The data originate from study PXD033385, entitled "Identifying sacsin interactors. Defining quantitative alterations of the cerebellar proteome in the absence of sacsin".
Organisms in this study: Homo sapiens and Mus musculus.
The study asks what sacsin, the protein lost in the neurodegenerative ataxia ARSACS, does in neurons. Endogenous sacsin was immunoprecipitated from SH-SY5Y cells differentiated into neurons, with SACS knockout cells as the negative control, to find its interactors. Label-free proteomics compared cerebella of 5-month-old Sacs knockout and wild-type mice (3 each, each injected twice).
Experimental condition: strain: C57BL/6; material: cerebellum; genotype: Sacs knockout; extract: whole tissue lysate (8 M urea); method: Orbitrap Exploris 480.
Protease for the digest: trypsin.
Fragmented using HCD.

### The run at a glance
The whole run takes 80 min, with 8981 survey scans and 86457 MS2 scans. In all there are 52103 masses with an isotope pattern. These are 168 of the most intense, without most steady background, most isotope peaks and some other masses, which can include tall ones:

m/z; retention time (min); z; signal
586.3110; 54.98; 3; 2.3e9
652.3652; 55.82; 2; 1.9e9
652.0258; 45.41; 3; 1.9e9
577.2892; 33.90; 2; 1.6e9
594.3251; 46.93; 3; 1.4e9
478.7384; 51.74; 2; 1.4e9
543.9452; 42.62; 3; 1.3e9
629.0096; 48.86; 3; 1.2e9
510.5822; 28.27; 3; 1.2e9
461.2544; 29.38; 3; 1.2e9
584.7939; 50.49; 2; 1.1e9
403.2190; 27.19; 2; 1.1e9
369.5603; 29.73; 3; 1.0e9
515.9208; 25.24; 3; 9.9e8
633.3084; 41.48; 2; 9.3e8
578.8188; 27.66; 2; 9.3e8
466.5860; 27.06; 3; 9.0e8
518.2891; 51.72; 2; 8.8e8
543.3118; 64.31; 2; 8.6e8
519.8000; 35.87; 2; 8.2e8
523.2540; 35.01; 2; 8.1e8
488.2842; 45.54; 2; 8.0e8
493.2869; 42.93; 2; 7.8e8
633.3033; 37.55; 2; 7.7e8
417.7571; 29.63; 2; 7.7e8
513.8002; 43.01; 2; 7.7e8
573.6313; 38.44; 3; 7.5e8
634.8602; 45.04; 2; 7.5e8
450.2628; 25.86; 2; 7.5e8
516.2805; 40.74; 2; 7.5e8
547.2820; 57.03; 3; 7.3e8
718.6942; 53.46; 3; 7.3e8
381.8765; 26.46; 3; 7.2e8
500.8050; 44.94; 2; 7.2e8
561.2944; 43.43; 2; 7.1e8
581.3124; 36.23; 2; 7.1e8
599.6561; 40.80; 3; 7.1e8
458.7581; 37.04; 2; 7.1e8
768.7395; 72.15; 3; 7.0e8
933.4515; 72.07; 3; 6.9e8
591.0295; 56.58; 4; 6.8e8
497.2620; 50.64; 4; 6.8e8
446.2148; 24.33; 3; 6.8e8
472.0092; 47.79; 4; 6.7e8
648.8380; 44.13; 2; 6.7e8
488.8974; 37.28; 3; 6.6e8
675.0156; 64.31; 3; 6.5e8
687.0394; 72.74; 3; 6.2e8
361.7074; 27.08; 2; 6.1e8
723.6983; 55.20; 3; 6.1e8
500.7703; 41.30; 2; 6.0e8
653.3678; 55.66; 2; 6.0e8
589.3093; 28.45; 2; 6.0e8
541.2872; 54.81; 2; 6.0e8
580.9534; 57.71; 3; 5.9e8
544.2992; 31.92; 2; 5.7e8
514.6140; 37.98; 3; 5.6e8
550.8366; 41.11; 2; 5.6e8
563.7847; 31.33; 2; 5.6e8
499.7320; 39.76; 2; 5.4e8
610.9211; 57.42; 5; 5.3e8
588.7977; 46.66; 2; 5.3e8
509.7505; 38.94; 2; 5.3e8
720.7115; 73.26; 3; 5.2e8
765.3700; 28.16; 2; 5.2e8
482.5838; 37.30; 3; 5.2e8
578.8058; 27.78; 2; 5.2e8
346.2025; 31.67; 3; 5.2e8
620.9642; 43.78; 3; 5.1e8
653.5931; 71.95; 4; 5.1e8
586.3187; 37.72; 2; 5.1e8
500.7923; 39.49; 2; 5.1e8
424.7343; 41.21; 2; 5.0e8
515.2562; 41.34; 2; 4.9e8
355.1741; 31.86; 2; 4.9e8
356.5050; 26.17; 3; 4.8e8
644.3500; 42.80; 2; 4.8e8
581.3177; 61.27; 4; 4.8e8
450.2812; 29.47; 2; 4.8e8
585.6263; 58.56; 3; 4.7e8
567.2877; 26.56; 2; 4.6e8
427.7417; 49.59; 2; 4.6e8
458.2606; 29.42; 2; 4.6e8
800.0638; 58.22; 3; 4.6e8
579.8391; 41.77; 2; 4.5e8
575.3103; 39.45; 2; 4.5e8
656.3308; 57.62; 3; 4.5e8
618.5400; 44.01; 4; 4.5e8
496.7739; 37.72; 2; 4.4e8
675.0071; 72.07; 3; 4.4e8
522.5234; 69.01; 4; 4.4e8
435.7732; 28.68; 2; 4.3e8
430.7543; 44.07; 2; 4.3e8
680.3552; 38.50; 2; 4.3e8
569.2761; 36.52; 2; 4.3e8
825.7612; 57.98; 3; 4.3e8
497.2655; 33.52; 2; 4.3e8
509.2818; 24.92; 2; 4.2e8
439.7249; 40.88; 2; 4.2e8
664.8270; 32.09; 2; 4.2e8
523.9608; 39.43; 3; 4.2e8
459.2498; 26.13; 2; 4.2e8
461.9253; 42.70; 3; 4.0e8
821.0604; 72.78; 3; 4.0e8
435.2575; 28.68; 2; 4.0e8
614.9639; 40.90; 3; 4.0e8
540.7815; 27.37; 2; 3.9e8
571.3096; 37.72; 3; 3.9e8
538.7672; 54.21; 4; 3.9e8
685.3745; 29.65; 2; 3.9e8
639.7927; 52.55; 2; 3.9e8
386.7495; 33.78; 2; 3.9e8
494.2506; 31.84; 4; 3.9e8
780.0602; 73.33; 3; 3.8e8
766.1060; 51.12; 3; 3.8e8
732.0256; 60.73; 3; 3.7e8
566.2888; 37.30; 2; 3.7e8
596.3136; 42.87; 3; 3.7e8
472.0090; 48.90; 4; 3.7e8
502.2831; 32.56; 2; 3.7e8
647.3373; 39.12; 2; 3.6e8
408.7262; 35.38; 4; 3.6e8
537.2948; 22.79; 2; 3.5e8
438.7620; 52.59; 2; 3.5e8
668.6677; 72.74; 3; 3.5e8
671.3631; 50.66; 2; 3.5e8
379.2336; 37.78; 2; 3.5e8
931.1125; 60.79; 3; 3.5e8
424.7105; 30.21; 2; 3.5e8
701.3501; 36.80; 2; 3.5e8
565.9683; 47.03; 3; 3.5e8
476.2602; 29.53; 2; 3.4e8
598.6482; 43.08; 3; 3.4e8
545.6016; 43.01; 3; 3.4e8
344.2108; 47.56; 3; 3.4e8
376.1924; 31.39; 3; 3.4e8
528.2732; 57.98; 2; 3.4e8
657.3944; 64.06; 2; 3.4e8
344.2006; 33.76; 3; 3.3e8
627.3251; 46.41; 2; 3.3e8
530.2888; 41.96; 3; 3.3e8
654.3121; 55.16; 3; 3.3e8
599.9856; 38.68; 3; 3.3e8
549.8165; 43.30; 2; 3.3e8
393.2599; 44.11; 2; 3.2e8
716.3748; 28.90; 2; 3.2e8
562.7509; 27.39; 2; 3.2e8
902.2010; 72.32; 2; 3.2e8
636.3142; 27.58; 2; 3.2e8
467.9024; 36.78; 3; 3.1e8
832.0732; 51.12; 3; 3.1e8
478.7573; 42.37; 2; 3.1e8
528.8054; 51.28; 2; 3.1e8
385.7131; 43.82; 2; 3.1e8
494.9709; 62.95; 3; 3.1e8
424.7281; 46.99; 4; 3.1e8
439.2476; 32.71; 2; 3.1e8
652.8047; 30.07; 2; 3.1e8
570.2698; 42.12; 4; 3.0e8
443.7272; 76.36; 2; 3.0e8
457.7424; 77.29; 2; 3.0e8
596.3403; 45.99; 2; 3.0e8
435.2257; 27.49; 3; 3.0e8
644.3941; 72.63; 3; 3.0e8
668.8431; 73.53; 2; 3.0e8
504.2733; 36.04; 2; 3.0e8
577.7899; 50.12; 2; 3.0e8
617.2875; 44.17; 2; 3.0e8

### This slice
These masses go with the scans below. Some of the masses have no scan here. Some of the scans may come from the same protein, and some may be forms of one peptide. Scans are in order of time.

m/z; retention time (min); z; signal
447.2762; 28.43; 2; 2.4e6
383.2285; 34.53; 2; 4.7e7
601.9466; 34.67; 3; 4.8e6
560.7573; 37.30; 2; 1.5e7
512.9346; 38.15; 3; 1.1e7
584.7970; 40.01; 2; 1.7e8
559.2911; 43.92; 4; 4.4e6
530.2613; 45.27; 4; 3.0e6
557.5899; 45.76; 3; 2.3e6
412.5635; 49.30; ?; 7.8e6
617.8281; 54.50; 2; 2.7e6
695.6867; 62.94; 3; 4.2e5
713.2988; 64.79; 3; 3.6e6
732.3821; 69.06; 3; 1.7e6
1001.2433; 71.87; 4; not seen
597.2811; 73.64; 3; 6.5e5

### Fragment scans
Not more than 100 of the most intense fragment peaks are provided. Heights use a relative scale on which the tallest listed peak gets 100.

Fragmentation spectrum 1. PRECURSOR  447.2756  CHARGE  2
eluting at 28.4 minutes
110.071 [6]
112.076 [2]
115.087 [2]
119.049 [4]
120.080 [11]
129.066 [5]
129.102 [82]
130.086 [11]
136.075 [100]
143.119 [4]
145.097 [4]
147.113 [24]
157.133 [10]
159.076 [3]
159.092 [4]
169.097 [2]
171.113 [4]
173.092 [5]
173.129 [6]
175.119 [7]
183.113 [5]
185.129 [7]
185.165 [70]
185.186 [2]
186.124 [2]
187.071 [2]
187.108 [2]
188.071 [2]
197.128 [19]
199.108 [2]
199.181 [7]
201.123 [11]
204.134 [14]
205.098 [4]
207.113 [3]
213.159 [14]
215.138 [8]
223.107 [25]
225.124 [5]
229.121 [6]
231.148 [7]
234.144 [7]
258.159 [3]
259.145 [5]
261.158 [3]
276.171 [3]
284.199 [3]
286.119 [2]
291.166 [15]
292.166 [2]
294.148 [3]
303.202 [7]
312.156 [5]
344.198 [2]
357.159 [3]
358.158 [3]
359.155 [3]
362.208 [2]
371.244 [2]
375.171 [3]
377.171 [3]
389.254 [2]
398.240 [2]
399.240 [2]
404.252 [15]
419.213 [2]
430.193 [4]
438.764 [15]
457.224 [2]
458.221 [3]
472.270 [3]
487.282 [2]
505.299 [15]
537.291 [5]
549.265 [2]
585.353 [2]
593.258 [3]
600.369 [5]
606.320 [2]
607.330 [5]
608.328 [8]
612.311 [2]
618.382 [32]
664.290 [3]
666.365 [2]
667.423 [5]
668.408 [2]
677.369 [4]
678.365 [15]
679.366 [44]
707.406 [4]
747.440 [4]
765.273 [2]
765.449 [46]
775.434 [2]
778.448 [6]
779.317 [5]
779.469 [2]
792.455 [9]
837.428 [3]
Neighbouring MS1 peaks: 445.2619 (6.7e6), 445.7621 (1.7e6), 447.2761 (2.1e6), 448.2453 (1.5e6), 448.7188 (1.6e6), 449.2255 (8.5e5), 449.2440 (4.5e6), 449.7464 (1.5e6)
Fragment ions: y1 +K (147.113) | y2 +S (234.144) | y3 +G (291.166) | y4 +L (404.252) | y5 +T (505.299) | y6 +L (618.382) | y7 +F (765.449) | b2 +KF (276.171) | b3 +L (389.254) | b7 (747.440) | y1-H2O (129.102) | y1-NH3 (130.086) | y5-H2O (487.282) | y6-H2O (600.369) | b2-H2O (258.159) | b2-NH3 (259.145) | b3-H2O (371.244) | prec-NH3++ (438.764) | internal-FLT-H2O (344.198) | internal-FLT (362.208) | imm. F (120.080)
Leading candidate: KFLTLGSK
Reliability: very strong, 99%

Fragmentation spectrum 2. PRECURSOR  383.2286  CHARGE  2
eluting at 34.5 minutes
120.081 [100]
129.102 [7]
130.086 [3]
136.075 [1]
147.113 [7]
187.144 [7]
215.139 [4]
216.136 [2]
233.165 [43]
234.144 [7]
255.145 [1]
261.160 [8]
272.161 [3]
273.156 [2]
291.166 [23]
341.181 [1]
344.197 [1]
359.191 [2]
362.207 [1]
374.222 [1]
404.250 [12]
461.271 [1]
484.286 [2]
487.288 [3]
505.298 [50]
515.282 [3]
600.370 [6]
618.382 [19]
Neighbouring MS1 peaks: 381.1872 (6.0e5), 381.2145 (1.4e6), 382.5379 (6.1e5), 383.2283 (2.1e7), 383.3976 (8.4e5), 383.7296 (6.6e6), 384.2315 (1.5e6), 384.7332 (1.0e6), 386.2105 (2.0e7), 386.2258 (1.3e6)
Relative to scan 1, the neutral mass is about 128.09 Da lighter. Shared peaks include that scan's y1, y2, y3, y4, y5 and y6. Shifted by that mass: scan 1's b3 to 261.160 (b2 here).
Fragment ions: y1 +K (147.113) | y2 +S (234.144) | y3 +G (291.166) | y4 +L (404.250) | y5 +T (505.298) | y6 +L (618.382) | b2 +FL (261.160) | b3 +T (362.207) | y1-H2O (129.102) | y1-NH3 (130.086) | y2-H2O (216.136) | y3-H2O (273.156) | y5-H2O (487.288) | y6-H2O (600.370) | b3-H2O (344.197) | a2 (233.165) | prec-H2O++ (374.222) | internal-LT-CO (187.144) | internal-LT (215.139) | internal-TLG (272.161) | internal-TLGS (359.191) | imm. F (120.081)
Leading candidate: FLTLGSK
Reliability: very strong, 99%

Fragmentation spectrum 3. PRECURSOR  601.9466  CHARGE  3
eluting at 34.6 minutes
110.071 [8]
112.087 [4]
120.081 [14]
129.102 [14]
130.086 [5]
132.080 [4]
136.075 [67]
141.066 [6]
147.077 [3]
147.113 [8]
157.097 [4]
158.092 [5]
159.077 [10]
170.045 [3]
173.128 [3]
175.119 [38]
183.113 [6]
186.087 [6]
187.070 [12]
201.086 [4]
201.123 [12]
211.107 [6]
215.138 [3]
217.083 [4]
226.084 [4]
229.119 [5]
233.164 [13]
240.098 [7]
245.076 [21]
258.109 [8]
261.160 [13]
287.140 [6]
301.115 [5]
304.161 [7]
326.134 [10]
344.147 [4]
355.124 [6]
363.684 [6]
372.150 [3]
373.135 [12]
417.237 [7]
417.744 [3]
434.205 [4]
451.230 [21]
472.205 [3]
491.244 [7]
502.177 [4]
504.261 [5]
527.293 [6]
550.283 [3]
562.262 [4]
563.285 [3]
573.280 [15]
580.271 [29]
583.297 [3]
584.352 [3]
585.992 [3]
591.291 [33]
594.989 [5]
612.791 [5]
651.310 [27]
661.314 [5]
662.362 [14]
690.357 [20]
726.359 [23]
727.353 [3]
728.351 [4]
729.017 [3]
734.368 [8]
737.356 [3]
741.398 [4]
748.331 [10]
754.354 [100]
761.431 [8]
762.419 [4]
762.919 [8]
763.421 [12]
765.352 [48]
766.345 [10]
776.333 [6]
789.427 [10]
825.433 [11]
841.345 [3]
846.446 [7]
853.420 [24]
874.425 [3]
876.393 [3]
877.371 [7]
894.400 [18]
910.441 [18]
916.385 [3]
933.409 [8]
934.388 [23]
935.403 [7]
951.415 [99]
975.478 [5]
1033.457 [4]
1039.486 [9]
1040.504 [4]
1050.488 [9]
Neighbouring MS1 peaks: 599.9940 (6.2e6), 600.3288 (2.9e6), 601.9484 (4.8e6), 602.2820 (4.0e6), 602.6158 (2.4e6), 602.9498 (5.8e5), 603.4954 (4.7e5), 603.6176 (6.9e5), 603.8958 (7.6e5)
Fragment ions: y1 +R (175.119) | y2 +E (304.161) | y3 +F (451.230) | y4 +E (580.271) | y5 +A (651.310) | y6 +N (765.352) | y7 +E (894.400) | y8 +G (951.415) | y9 +V (1050.488) | b4 (504.261) | b5 +S (591.291) | b6 +Y (754.354) | b7 +V (853.420) | b8 +G (910.441) | b9 +E (1039.486) | b11++ +NA (612.791) | y1-NH3 (158.092) | y3-NH3 (434.205) | y4-H2O (562.262) | y6-NH3 (748.331) | y7-NH3 (877.371) | y8-H2O (933.409) | y8-NH3 (934.388) | y9-NH3 (1033.457) | b5-CH4SO (527.293) | b5-H2O (573.280) | b6-CH4SO (690.357) | b7-CH4SO (789.427) | b8-CH4SO (846.446) | a6 (726.359) | a7 (825.433) | internal-VG-CO (129.102) | internal-VG (157.097) | internal-GE-CO (159.077) | internal-IS-CO (173.128) | internal-IS-H2O (183.113) | internal-NA (186.087) | internal-GE (187.070) | internal-AE (201.086) | internal-IS (201.123) | internal-GEN (301.115) | internal-GENA (372.150) | imm. R-NH3 (112.087) | imm. F (120.081) | imm. Y (136.075)
Leading candidate: RM[Oxidation]ISSYVGENAEFER
Reliability: very strong, 99%

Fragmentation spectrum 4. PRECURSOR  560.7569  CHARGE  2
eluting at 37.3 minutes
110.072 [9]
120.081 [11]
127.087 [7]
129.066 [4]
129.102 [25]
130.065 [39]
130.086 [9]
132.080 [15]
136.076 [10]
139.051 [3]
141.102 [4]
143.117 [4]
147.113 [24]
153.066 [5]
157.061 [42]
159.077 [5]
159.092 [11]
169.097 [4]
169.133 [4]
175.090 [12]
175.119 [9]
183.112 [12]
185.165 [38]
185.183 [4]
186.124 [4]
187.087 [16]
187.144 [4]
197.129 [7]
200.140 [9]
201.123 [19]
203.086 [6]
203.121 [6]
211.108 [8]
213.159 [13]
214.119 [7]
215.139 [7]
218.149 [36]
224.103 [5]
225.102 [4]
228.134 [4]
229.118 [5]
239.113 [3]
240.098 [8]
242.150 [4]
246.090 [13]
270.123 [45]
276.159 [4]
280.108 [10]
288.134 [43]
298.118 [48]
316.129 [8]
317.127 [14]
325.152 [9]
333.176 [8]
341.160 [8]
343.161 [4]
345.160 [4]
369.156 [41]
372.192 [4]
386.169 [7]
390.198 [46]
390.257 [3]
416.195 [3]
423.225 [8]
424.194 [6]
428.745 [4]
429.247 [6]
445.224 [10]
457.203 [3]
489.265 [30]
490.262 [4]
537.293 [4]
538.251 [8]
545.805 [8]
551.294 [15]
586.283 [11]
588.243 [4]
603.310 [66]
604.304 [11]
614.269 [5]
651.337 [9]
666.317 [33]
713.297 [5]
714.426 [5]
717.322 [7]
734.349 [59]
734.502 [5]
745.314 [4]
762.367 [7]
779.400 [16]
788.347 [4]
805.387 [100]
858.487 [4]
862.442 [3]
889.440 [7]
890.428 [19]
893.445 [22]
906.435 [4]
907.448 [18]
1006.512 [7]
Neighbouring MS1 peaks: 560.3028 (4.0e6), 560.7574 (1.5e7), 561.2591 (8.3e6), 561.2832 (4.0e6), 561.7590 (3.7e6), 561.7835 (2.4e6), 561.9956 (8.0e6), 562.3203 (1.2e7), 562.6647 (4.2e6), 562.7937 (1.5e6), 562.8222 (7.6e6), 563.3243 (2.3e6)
Fragment ions: y1 +K (147.113) | y2 +A (218.149) | y3 +D (333.176) | y4 +G (390.198) | y5 +V (489.265) | y6 +N (603.310) | y7 +M (734.349) | y8 +A (805.387) | b2 +EW (316.129) | y1-H2O (129.102) | y1-NH3 (130.086) | y2-H2O (200.140) | y2-NH3 (201.123) | y6-NH3 (586.283) | y7-NH3 (717.322) | b2-H2O (298.118) | b3-H2O (369.156) | a2 (288.134) | internal-AM-CO (175.090) | internal-NV-CO (186.124) | internal-AM (203.086) | internal-NV (214.119) | internal-MN (246.090) | internal-AMN (317.127) | internal-VGDA (343.161) | internal-MNV (345.160) | internal-NVGD (386.169) | internal-AMNV (416.195) | imm. W (159.092)
Leading candidate: EWAMNVGDAK
Reliability: very strong, 99%

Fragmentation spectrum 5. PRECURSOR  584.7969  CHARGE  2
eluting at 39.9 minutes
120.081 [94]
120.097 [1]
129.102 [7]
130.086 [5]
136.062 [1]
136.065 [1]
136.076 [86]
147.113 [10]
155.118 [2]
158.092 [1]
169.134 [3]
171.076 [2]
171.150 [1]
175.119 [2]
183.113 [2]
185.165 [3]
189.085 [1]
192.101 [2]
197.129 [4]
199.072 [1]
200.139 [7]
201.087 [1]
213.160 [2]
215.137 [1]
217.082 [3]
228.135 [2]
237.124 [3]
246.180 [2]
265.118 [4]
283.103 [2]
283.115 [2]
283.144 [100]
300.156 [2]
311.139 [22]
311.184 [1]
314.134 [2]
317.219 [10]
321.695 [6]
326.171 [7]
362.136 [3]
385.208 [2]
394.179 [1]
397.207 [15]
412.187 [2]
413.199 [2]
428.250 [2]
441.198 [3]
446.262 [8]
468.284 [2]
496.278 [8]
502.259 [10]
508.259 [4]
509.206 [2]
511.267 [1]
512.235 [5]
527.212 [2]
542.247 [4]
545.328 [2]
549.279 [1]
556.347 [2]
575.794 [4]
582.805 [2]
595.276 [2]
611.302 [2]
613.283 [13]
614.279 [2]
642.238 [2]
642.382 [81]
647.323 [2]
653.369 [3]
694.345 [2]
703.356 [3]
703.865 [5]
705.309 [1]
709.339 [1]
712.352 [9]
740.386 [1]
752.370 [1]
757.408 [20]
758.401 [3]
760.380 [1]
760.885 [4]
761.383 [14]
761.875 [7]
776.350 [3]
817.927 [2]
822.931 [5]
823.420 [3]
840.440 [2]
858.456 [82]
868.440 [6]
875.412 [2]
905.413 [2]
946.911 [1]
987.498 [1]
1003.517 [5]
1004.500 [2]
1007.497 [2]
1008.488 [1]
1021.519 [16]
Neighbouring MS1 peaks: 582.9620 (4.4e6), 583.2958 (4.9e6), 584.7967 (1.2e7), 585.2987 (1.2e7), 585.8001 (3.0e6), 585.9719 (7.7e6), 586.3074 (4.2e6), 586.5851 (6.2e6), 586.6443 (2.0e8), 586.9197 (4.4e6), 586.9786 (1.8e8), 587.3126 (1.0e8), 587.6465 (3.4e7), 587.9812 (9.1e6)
Fragment ions: y1 +K (147.113) | y2 +V (246.180) | y3 +A (317.219) | y4 +E (446.262) | y5 +V (545.328) | y6 +P (642.382) | y6++ (321.695) | y7 +D (757.408) | y8 +T (858.456) | y9 +Y (1021.519) | y9++ (511.267) | b2 +FY (311.139) | b3 +T (412.187) | b4 +D (527.212) | y1-H2O (129.102) | y1-NH3 (130.086) | y4-H2O (428.250) | y7-NH3 (740.386) | y8-H2O (840.440) | y9-H2O (1003.517) | y9-NH3 (1004.500) | y9-H2O++ (502.259) | b3-H2O (394.179) | b4-H2O (509.206) | a2 (283.144) | prec-H2O++ (575.794) | internal-PV-CO (169.134) | internal-TD-CO (189.085) | internal-PV (197.129) | internal-TD-H2O (199.072) | internal-EA (201.087) | internal-TD (217.082) | internal-YT-CO (237.124) | internal-YT (265.118) | internal-VEA (300.156) | internal-TDP (314.134) | internal-PVE (326.171) | internal-PVEA (397.207) | internal-DPVE (441.198) | internal-PVEAV (496.278) | imm. F (120.081) | imm. Y (136.076)
Leading candidate: FYTDPVEAVK
Reliability: very strong, 99%

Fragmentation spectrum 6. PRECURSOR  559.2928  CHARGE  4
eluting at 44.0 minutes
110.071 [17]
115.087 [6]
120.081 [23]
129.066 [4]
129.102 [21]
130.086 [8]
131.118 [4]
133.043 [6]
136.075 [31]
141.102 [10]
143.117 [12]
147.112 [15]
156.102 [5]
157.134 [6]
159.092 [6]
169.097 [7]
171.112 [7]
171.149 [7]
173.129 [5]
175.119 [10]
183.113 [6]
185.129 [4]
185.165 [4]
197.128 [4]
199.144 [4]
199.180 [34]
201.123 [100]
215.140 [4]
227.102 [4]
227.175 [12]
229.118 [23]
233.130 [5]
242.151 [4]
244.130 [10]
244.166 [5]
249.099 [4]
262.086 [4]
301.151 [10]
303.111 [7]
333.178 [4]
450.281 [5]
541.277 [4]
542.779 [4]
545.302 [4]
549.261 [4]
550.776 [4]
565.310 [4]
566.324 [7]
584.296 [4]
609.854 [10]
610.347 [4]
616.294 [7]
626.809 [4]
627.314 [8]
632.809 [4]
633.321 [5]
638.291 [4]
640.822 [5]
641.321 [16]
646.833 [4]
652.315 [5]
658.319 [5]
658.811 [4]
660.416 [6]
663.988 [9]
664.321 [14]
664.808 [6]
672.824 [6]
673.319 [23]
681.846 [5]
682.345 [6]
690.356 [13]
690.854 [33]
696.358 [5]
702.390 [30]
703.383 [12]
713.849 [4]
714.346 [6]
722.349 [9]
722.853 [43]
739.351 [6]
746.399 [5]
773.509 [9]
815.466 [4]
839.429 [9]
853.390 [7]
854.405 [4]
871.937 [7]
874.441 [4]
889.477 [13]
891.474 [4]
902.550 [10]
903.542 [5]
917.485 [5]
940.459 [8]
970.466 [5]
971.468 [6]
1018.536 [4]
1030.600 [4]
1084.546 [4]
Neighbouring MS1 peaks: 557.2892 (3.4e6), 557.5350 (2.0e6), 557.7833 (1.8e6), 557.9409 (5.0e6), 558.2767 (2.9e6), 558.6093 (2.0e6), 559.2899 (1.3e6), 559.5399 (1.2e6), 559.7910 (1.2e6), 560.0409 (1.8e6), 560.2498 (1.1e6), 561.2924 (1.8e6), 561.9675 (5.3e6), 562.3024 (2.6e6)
Fragment ions: y1 +K (147.112) | y2 +P (244.166) | y5 +LRF (660.416) | y6 +L (773.509) | y7 +E (902.550) | y8 +Q (1030.600) | y9++ +T (566.324) | y10++ +S (609.854) | y14++ (871.937) | y15++ +H (940.459) | y15+++ (627.314) | b2 +II (227.175) | b5 +QHC[Carbamidomethyl] (652.315) | b6 +S (739.351) | b7 +N (853.390) | b16+++ (664.321) | y1-H2O (129.102) | y1-NH3 (130.086) | a2 (199.180) | imm. H (110.071) | imm. F (120.081) | imm. C(cam) (133.043) | imm. Y (136.075)
Leading candidate: IIQHC[Carbamidomethyl]SNYSTQELLRFPK
Reliability: strong, 90%
Probable second peptide in the scan: DIVNM[Oxidation]LMHHDRFK/3 at m/z 557.94, with b2 (229.118) | y3 (450.281) | y4 (565.310) | y6 (839.429) | y7 (970.466)

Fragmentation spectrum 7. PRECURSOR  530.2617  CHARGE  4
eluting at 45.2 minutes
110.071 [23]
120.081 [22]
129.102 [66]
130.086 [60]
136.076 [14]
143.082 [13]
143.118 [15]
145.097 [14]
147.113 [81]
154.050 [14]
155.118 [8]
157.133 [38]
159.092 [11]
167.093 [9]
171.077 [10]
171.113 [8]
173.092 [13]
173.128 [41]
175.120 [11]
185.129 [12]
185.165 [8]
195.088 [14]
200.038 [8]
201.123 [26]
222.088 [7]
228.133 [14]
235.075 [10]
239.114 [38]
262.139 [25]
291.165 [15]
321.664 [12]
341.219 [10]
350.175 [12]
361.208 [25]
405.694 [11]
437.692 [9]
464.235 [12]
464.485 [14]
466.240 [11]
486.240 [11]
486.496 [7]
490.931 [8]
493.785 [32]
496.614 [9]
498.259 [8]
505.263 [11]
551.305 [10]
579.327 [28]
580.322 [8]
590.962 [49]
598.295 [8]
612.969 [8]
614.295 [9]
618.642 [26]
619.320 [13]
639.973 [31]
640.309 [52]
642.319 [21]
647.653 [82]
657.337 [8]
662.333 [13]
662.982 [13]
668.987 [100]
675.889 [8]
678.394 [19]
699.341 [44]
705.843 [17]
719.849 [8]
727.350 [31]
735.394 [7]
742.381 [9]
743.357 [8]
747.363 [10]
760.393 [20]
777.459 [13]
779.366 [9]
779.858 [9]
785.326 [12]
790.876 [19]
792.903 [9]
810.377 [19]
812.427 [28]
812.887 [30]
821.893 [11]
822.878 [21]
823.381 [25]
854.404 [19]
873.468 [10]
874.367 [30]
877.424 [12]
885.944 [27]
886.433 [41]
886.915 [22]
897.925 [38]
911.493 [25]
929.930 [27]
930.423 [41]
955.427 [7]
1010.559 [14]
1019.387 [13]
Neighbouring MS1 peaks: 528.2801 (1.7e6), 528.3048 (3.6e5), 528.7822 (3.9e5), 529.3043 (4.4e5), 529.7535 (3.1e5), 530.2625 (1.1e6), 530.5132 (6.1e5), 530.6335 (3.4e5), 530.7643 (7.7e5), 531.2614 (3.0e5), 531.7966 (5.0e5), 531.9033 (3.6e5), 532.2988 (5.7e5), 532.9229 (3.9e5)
Fragment ions: y1 +K (147.113) | y2 +D (262.139) | y3 +V (361.208) | y7 (760.393) | y8 +I (873.468) | y9++ +L (493.785) | y10++ +D (551.305) | y12++ +PD (657.337) | y13++ +R (735.394) | y14++ +D (792.903) | y15++ +W (885.944) | y15+++ (590.962) | y16+++ +M[Oxidation] (639.973) | y17+++ +S (668.987) | b2 +LS (201.123) | b14++ (821.893) | y1-H2O (129.102) | y1-NH3 (130.086) | y7-H2O (742.381) | y7-NH3 (743.357) | y15-NH3++ (877.424) | b14-H2O++ (812.887) | a2 (173.128) | imm. W (159.092) | y16+++ 13C (640.309)
Leading candidate: LSM[Oxidation]WDRPDDLIGRADVDK
Reliability: very strong, 99%

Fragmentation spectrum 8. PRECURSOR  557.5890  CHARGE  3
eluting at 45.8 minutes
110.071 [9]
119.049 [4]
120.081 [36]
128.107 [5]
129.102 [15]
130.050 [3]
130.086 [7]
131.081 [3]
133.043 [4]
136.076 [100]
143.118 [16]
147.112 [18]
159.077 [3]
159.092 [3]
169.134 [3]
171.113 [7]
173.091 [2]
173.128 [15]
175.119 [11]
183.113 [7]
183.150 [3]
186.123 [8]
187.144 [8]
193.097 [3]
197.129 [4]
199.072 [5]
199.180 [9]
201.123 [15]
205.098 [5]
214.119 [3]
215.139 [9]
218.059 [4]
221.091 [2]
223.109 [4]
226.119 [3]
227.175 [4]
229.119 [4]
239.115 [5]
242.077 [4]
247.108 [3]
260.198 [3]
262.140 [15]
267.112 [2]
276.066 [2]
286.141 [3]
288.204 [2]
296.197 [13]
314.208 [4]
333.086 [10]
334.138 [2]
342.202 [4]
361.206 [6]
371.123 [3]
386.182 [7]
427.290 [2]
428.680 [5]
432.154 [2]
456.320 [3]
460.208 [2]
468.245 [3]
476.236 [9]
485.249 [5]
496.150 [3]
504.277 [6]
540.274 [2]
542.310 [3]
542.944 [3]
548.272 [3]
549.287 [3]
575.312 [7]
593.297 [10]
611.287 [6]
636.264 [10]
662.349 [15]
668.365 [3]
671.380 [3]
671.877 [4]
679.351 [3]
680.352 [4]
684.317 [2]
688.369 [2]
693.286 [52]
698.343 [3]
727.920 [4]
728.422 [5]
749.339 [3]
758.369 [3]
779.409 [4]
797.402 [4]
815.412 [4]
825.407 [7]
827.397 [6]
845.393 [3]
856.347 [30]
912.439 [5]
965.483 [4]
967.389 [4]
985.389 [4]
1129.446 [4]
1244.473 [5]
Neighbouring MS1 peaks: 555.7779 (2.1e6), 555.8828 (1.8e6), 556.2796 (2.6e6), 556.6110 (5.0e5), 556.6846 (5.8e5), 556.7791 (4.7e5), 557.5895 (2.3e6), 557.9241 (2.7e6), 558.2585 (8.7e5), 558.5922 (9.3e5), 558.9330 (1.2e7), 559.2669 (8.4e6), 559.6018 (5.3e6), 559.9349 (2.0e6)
Fragment ions: y1 +K (147.112) | y2 +D (262.140) | y3 +V (361.206) | y4 +D (476.236) | y5 +C[Carbamidomethyl] (636.264) | y6 +G (693.286) | y7 +Y (856.347) | y7++ (428.680) | y8 +E (985.389) | y10 +GS (1129.446) | y11 +D (1244.473) | b2 +VT (201.123) | b3 +L (314.208) | b4 +L (427.290) | b5 +D (542.310) | b8 +GSE (815.412) | y1-H2O (129.102) | y1-NH3 (130.086) | y8-H2O (967.389) | b2-H2O (183.113) | b3-H2O (296.197) | b7-H2O (668.365) | b8-H2O (797.402) | a2 (173.128) | internal-TL-CO (187.144) | internal-YG-CO (193.097) | internal-TL-H2O (197.129) | internal-LL-CO (199.180) | internal-TL (215.139) | internal-GC[Carbamidomethyl] (218.059) | internal-YG (221.091) | internal-LL (227.175) | internal-LD (229.119) | internal-C[Carbamidomethyl]D (276.066) | internal-LDG (286.141) | internal-GC[Carbamidomethyl]D (333.086) | internal-LLD (342.202) | internal-GC[Carbamidomethyl]DV (432.154) | internal-YGC[Carbamidomethyl]D (496.150) | imm. C(cam) (133.043) | imm. Y (136.076)
Leading candidate: VTLLDGSEYGC[Carbamidomethyl]DVDK
Reliability: very strong, 99%

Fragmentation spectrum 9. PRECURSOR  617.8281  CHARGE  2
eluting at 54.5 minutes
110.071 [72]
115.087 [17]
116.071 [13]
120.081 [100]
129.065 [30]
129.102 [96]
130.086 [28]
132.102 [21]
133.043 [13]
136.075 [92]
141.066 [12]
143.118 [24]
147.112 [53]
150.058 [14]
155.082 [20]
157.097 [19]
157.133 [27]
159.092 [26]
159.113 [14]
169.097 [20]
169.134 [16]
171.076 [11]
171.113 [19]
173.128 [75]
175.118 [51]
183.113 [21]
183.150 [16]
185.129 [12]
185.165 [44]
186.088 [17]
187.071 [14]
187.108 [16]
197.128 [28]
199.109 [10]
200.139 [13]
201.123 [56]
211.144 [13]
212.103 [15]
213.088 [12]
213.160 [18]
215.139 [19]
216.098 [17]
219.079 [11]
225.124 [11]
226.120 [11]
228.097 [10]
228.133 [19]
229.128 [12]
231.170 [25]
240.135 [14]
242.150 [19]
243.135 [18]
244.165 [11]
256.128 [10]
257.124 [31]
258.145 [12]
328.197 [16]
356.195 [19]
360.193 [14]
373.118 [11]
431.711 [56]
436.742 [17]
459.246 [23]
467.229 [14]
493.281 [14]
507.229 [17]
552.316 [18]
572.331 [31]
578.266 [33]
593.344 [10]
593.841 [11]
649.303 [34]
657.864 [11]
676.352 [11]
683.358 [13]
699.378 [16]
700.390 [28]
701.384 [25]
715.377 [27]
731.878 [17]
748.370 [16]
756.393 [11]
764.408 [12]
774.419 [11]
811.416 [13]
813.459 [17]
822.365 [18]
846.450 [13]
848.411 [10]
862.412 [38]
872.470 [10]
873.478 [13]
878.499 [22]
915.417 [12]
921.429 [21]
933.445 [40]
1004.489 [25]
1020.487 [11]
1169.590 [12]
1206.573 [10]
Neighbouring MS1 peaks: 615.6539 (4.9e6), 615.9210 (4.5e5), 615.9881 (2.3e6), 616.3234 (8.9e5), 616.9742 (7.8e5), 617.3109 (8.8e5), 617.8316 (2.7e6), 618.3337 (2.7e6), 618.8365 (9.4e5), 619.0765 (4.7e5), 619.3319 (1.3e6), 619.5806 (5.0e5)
Fragment ions: y1 +L (132.102) | y2 +V (231.170) | b2 +VG (157.097) | b3 +A (228.133) | b5 +GA (356.195) | b7 +PV (552.316) | b8 +Y (715.377) | b9 +M[Oxidation] (862.412) | b10 +A (933.445) | b11 +A (1004.489) | y2-H2O (213.160) | a2 (129.102) | a3 (200.139) | a5 (328.197) | imm. Y (136.075)
Leading candidate: VGAGAPVYM[Oxidation]AAVL
Reliability: strong, 95%

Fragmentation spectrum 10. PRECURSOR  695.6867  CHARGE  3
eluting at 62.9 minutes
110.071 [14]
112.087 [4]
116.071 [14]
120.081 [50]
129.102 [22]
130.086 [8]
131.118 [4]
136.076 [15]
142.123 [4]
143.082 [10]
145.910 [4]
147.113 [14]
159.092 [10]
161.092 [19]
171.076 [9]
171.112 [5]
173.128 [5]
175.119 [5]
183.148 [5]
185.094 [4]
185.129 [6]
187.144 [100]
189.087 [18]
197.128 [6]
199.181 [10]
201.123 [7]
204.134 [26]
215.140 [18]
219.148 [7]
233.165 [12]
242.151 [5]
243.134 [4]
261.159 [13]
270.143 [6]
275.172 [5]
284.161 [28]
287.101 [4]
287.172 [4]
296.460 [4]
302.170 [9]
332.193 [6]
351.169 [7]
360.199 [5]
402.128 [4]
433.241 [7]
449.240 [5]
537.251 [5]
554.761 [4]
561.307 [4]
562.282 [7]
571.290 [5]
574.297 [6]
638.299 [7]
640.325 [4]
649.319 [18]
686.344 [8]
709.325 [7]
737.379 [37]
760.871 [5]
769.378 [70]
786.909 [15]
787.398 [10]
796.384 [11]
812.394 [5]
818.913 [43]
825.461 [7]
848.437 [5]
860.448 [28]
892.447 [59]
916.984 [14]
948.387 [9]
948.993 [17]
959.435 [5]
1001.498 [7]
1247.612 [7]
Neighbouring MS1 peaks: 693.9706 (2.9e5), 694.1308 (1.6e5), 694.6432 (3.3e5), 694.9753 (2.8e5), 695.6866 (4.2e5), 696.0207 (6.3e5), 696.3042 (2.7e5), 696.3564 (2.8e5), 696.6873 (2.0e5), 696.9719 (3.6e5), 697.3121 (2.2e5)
Fragment ions: y1 +K (147.113) | y2 +G (204.134) | y3 +M[Oxidation] (351.169) | y4 +W (537.251) | y5 +T (638.299) | y8 +SYA (959.435) | y13++ (769.378) | y14++ +V (818.913) | y15++ +F (892.447) | y16++ +L (948.993) | b2 +ST (189.087) | b3 +L (302.170) | b4 +F (449.240) | y1-H2O (129.102) | y1-NH3 (130.086) | y3-CH4SO (287.172) | y5-CH4SO (574.297) | y13-CH4SO++ (737.379) | y13-NH3++ (760.871) | y14-CH4SO++ (786.909) | y15-CH4SO++ (860.448) | y16-CH4SO++ (916.984) | b2-H2O (171.076) | b3-H2O (284.161) | a2 (161.092) | internal-TL-CO (187.144) | internal-VP (197.128) | internal-TL (215.140) | internal-LF-CO (233.165) | internal-LF (261.159) | imm. R-NH3 (112.087) | imm. F (120.081) | imm. Y (136.076) | imm. W (159.092)
Leading candidate: STLFVPRLPDSYATWM[Oxidation]GK
Reliability: very strong, 99%

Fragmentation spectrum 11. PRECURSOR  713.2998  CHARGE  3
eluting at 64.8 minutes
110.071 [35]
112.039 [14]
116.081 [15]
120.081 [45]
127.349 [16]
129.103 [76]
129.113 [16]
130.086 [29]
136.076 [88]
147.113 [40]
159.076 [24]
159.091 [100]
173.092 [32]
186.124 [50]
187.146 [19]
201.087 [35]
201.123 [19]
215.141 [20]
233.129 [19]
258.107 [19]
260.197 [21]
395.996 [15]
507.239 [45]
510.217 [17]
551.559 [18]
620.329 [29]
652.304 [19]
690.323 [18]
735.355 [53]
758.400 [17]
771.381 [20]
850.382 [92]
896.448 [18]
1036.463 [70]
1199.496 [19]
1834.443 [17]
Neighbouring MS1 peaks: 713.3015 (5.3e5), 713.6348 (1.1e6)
Fragment ions: y1 +K (147.113) | y5 (507.239) | y6 +I (620.329) | y7 +D (735.355) | y8 +D (850.382) | y9 +W (1036.463) | b2 +AE (201.087) | y1-H2O (129.103) | y1-NH3 (130.086) | y2-NH3 (201.123) | y9-NH3++ (510.217) | a2 (173.092) | internal-SA (159.076) | imm. F (120.081) | imm. Y (136.076) | imm. W (159.091)
Leading candidate: AEYEFDSPYWDDISDSAK
Reliability: strong, 90%

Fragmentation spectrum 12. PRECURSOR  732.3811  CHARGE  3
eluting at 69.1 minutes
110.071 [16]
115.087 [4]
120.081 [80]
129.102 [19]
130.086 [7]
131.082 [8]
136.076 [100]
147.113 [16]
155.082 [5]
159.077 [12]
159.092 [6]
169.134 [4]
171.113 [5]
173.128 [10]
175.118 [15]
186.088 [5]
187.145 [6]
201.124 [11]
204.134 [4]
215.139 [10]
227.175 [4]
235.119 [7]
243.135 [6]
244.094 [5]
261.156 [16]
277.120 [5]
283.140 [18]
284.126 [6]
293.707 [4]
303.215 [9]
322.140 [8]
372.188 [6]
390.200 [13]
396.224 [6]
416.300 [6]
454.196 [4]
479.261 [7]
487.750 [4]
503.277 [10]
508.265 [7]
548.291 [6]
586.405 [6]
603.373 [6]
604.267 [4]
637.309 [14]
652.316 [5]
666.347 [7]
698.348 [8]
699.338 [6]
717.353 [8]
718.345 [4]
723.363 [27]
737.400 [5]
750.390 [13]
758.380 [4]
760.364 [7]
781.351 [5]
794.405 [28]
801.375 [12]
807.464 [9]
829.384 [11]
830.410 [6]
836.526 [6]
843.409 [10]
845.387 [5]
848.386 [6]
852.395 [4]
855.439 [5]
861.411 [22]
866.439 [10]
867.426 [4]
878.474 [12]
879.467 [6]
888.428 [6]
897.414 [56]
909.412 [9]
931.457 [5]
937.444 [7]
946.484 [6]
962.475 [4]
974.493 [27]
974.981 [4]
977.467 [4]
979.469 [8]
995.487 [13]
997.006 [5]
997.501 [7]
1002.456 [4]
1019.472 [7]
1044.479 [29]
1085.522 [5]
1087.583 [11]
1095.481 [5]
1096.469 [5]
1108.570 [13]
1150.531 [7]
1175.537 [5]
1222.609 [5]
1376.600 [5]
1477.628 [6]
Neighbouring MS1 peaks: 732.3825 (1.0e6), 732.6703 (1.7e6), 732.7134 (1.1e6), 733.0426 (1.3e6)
Fragment ions: y1 +K (147.113) | y2 +R (303.215) | y3 +L (416.300) | y5 +GL (586.405) | y5++ (293.707) | y6 +C[Trioxidation] (737.400) | y7 +E (866.439) | y8 +E (995.487) | y9 +L (1108.570) | b4 (548.291) | b6 +PD (760.364) | b7 +T (861.411) | b8 +L (974.493) | b8++ (487.750) | b9 +L (1087.583) | y1-H2O (129.102) | y1-NH3 (130.086) | y8-H2O (977.467) | b7-H2O (843.409) | imm. Y (136.076)
Leading candidate: DRYLPDTLLLEEC[Trioxidation]GLLRK
Reliability: strong, 90%

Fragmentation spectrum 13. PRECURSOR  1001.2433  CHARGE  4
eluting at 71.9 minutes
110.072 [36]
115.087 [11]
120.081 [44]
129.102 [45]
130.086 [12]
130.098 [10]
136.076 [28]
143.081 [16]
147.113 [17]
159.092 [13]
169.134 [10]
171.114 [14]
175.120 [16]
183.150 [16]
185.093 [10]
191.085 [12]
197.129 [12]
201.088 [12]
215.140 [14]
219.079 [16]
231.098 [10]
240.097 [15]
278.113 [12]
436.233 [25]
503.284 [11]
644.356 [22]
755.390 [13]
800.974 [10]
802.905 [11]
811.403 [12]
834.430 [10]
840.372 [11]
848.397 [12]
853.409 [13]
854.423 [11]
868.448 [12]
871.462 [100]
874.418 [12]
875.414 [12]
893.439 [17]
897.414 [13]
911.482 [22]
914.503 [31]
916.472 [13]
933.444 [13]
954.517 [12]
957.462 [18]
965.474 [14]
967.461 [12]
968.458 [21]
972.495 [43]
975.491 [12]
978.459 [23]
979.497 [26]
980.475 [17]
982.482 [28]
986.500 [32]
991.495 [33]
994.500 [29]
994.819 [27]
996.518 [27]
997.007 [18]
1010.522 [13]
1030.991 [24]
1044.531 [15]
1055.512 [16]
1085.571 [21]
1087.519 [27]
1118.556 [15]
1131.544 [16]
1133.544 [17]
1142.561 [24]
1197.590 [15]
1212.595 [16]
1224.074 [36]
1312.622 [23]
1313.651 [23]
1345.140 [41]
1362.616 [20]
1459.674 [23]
Fragment ions: y1 +R (175.120) | y8 (871.462) | y8++ (436.233) | y9 +T (972.495) | b7 (853.409) | b16++ (957.462) | b17++ +F (1030.991) | b18++ +L (1087.519) | b21++ +SGE (1224.074) | b23++ +LE (1345.140) | y8-NH3 (854.423) | y9-H2O (954.517) | y11-NH3 (1197.590) | y15-NH3++ (834.430) | b9-CH4SO (975.491) | prec-NH3++++ (997.007) | imm. F (120.081) | imm. Y (136.076)
Leading candidate: RM[Oxidation]ISSYVGENAEFERQFLSGELEVELTPQGTLAER
Reliability: strong, 90%

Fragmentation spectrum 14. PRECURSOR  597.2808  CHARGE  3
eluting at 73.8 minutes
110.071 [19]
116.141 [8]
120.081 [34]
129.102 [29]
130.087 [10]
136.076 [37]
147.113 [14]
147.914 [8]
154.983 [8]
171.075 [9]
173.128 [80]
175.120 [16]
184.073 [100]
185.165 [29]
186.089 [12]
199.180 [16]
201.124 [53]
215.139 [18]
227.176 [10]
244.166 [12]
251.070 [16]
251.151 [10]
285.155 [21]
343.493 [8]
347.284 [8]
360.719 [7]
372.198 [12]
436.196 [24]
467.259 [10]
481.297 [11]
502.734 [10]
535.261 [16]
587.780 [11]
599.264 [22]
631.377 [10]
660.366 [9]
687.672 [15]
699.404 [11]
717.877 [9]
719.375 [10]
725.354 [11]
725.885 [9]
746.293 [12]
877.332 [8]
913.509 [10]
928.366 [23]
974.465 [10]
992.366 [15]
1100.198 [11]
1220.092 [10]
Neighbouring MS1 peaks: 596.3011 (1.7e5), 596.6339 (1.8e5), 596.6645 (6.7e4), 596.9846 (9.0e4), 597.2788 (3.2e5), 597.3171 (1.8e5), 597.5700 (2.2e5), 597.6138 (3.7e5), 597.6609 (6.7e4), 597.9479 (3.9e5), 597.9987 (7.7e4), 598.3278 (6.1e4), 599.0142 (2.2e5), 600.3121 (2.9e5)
Fragment ions: y1 +R (175.120) | y4 +GGM[Oxidation] (436.196) | y5 +Y (599.264) | y6 +M[Oxidation] (746.293) | y7 +M (877.332) | y8 +D (992.366) | b2 +TV (201.124) | b7 (699.404) | b9 +VD (913.509) | y4-CH4SO (372.198) | y5-CH4SO (535.261) | y8-CH4SO (928.366) | b5-H2O (467.259) | a2 (173.128) | internal-VGQ (285.155) | imm. Y (136.076)
Leading candidate: TVVGQITVDMM[Oxidation]YGGM[Oxidation]R
Reliability: strong, 95%

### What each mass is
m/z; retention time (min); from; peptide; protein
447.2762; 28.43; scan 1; KFLTLGSK; Epb41l3 (or a close relative)
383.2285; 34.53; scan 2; FLTLGSK; Epb41l3 (or a close relative)
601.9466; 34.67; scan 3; RM[Oxidation]ISSYVGENAEFER; Oxct1
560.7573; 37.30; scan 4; EWAMNVGDAK; Comt
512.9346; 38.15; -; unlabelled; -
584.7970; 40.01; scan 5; FYTDPVEAVK; Oxct1
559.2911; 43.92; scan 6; IIQHC[Carbamidomethyl]SNYSTQELLRFPK; Dnm1l
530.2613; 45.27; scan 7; LSM[Oxidation]WDRPDDLIGRADVDK; Tcerg1
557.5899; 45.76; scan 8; VTLLDGSEYGC[Carbamidomethyl]DVDK; Epb41l3
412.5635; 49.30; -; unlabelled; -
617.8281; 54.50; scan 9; VGAGAPVYM[Oxidation]AAVL; Hist2h2aa1 (or a close relative)
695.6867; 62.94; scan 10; STLFVPRLPDSYATWM[Oxidation]GK; Pepd
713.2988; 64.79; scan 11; AEYEFDSPYWDDISDSAK; Camk1 (or a close relative)
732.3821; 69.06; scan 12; DRYLPDTLLLEEC[Trioxidation]GLLRK; Comt
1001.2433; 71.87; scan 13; RM[Oxidation]ISSYVGENAEFERQFLSGELEVELTPQGTLAER; Oxct1
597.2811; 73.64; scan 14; TVVGQITVDMM[Oxidation]YGGM[Oxidation]R; Cs

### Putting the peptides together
- Scans 1, 2 and 8: 3 peptides of Band 4.1-like protein 3 (Epb41l3, Q9WV92). These scans cover residues 122-136 and 406-413 of its 929 residues. 2 of the peptides could also come from a close relative.
- Scans 3, 5 and 13: 3 peptides of Succinyl-CoA:3-ketoacid coenzyme A transferase 1, mitochondrial (Oxct1, Q9D0K2). These scans cover residues 42-51 and 110-144 of its 520 residues.
- Scans 4 and 12: 2 peptides of Catechol O-methyltransferase (Comt, O88587). These scans cover residues 80-89 and 188-205 of its 265 residues.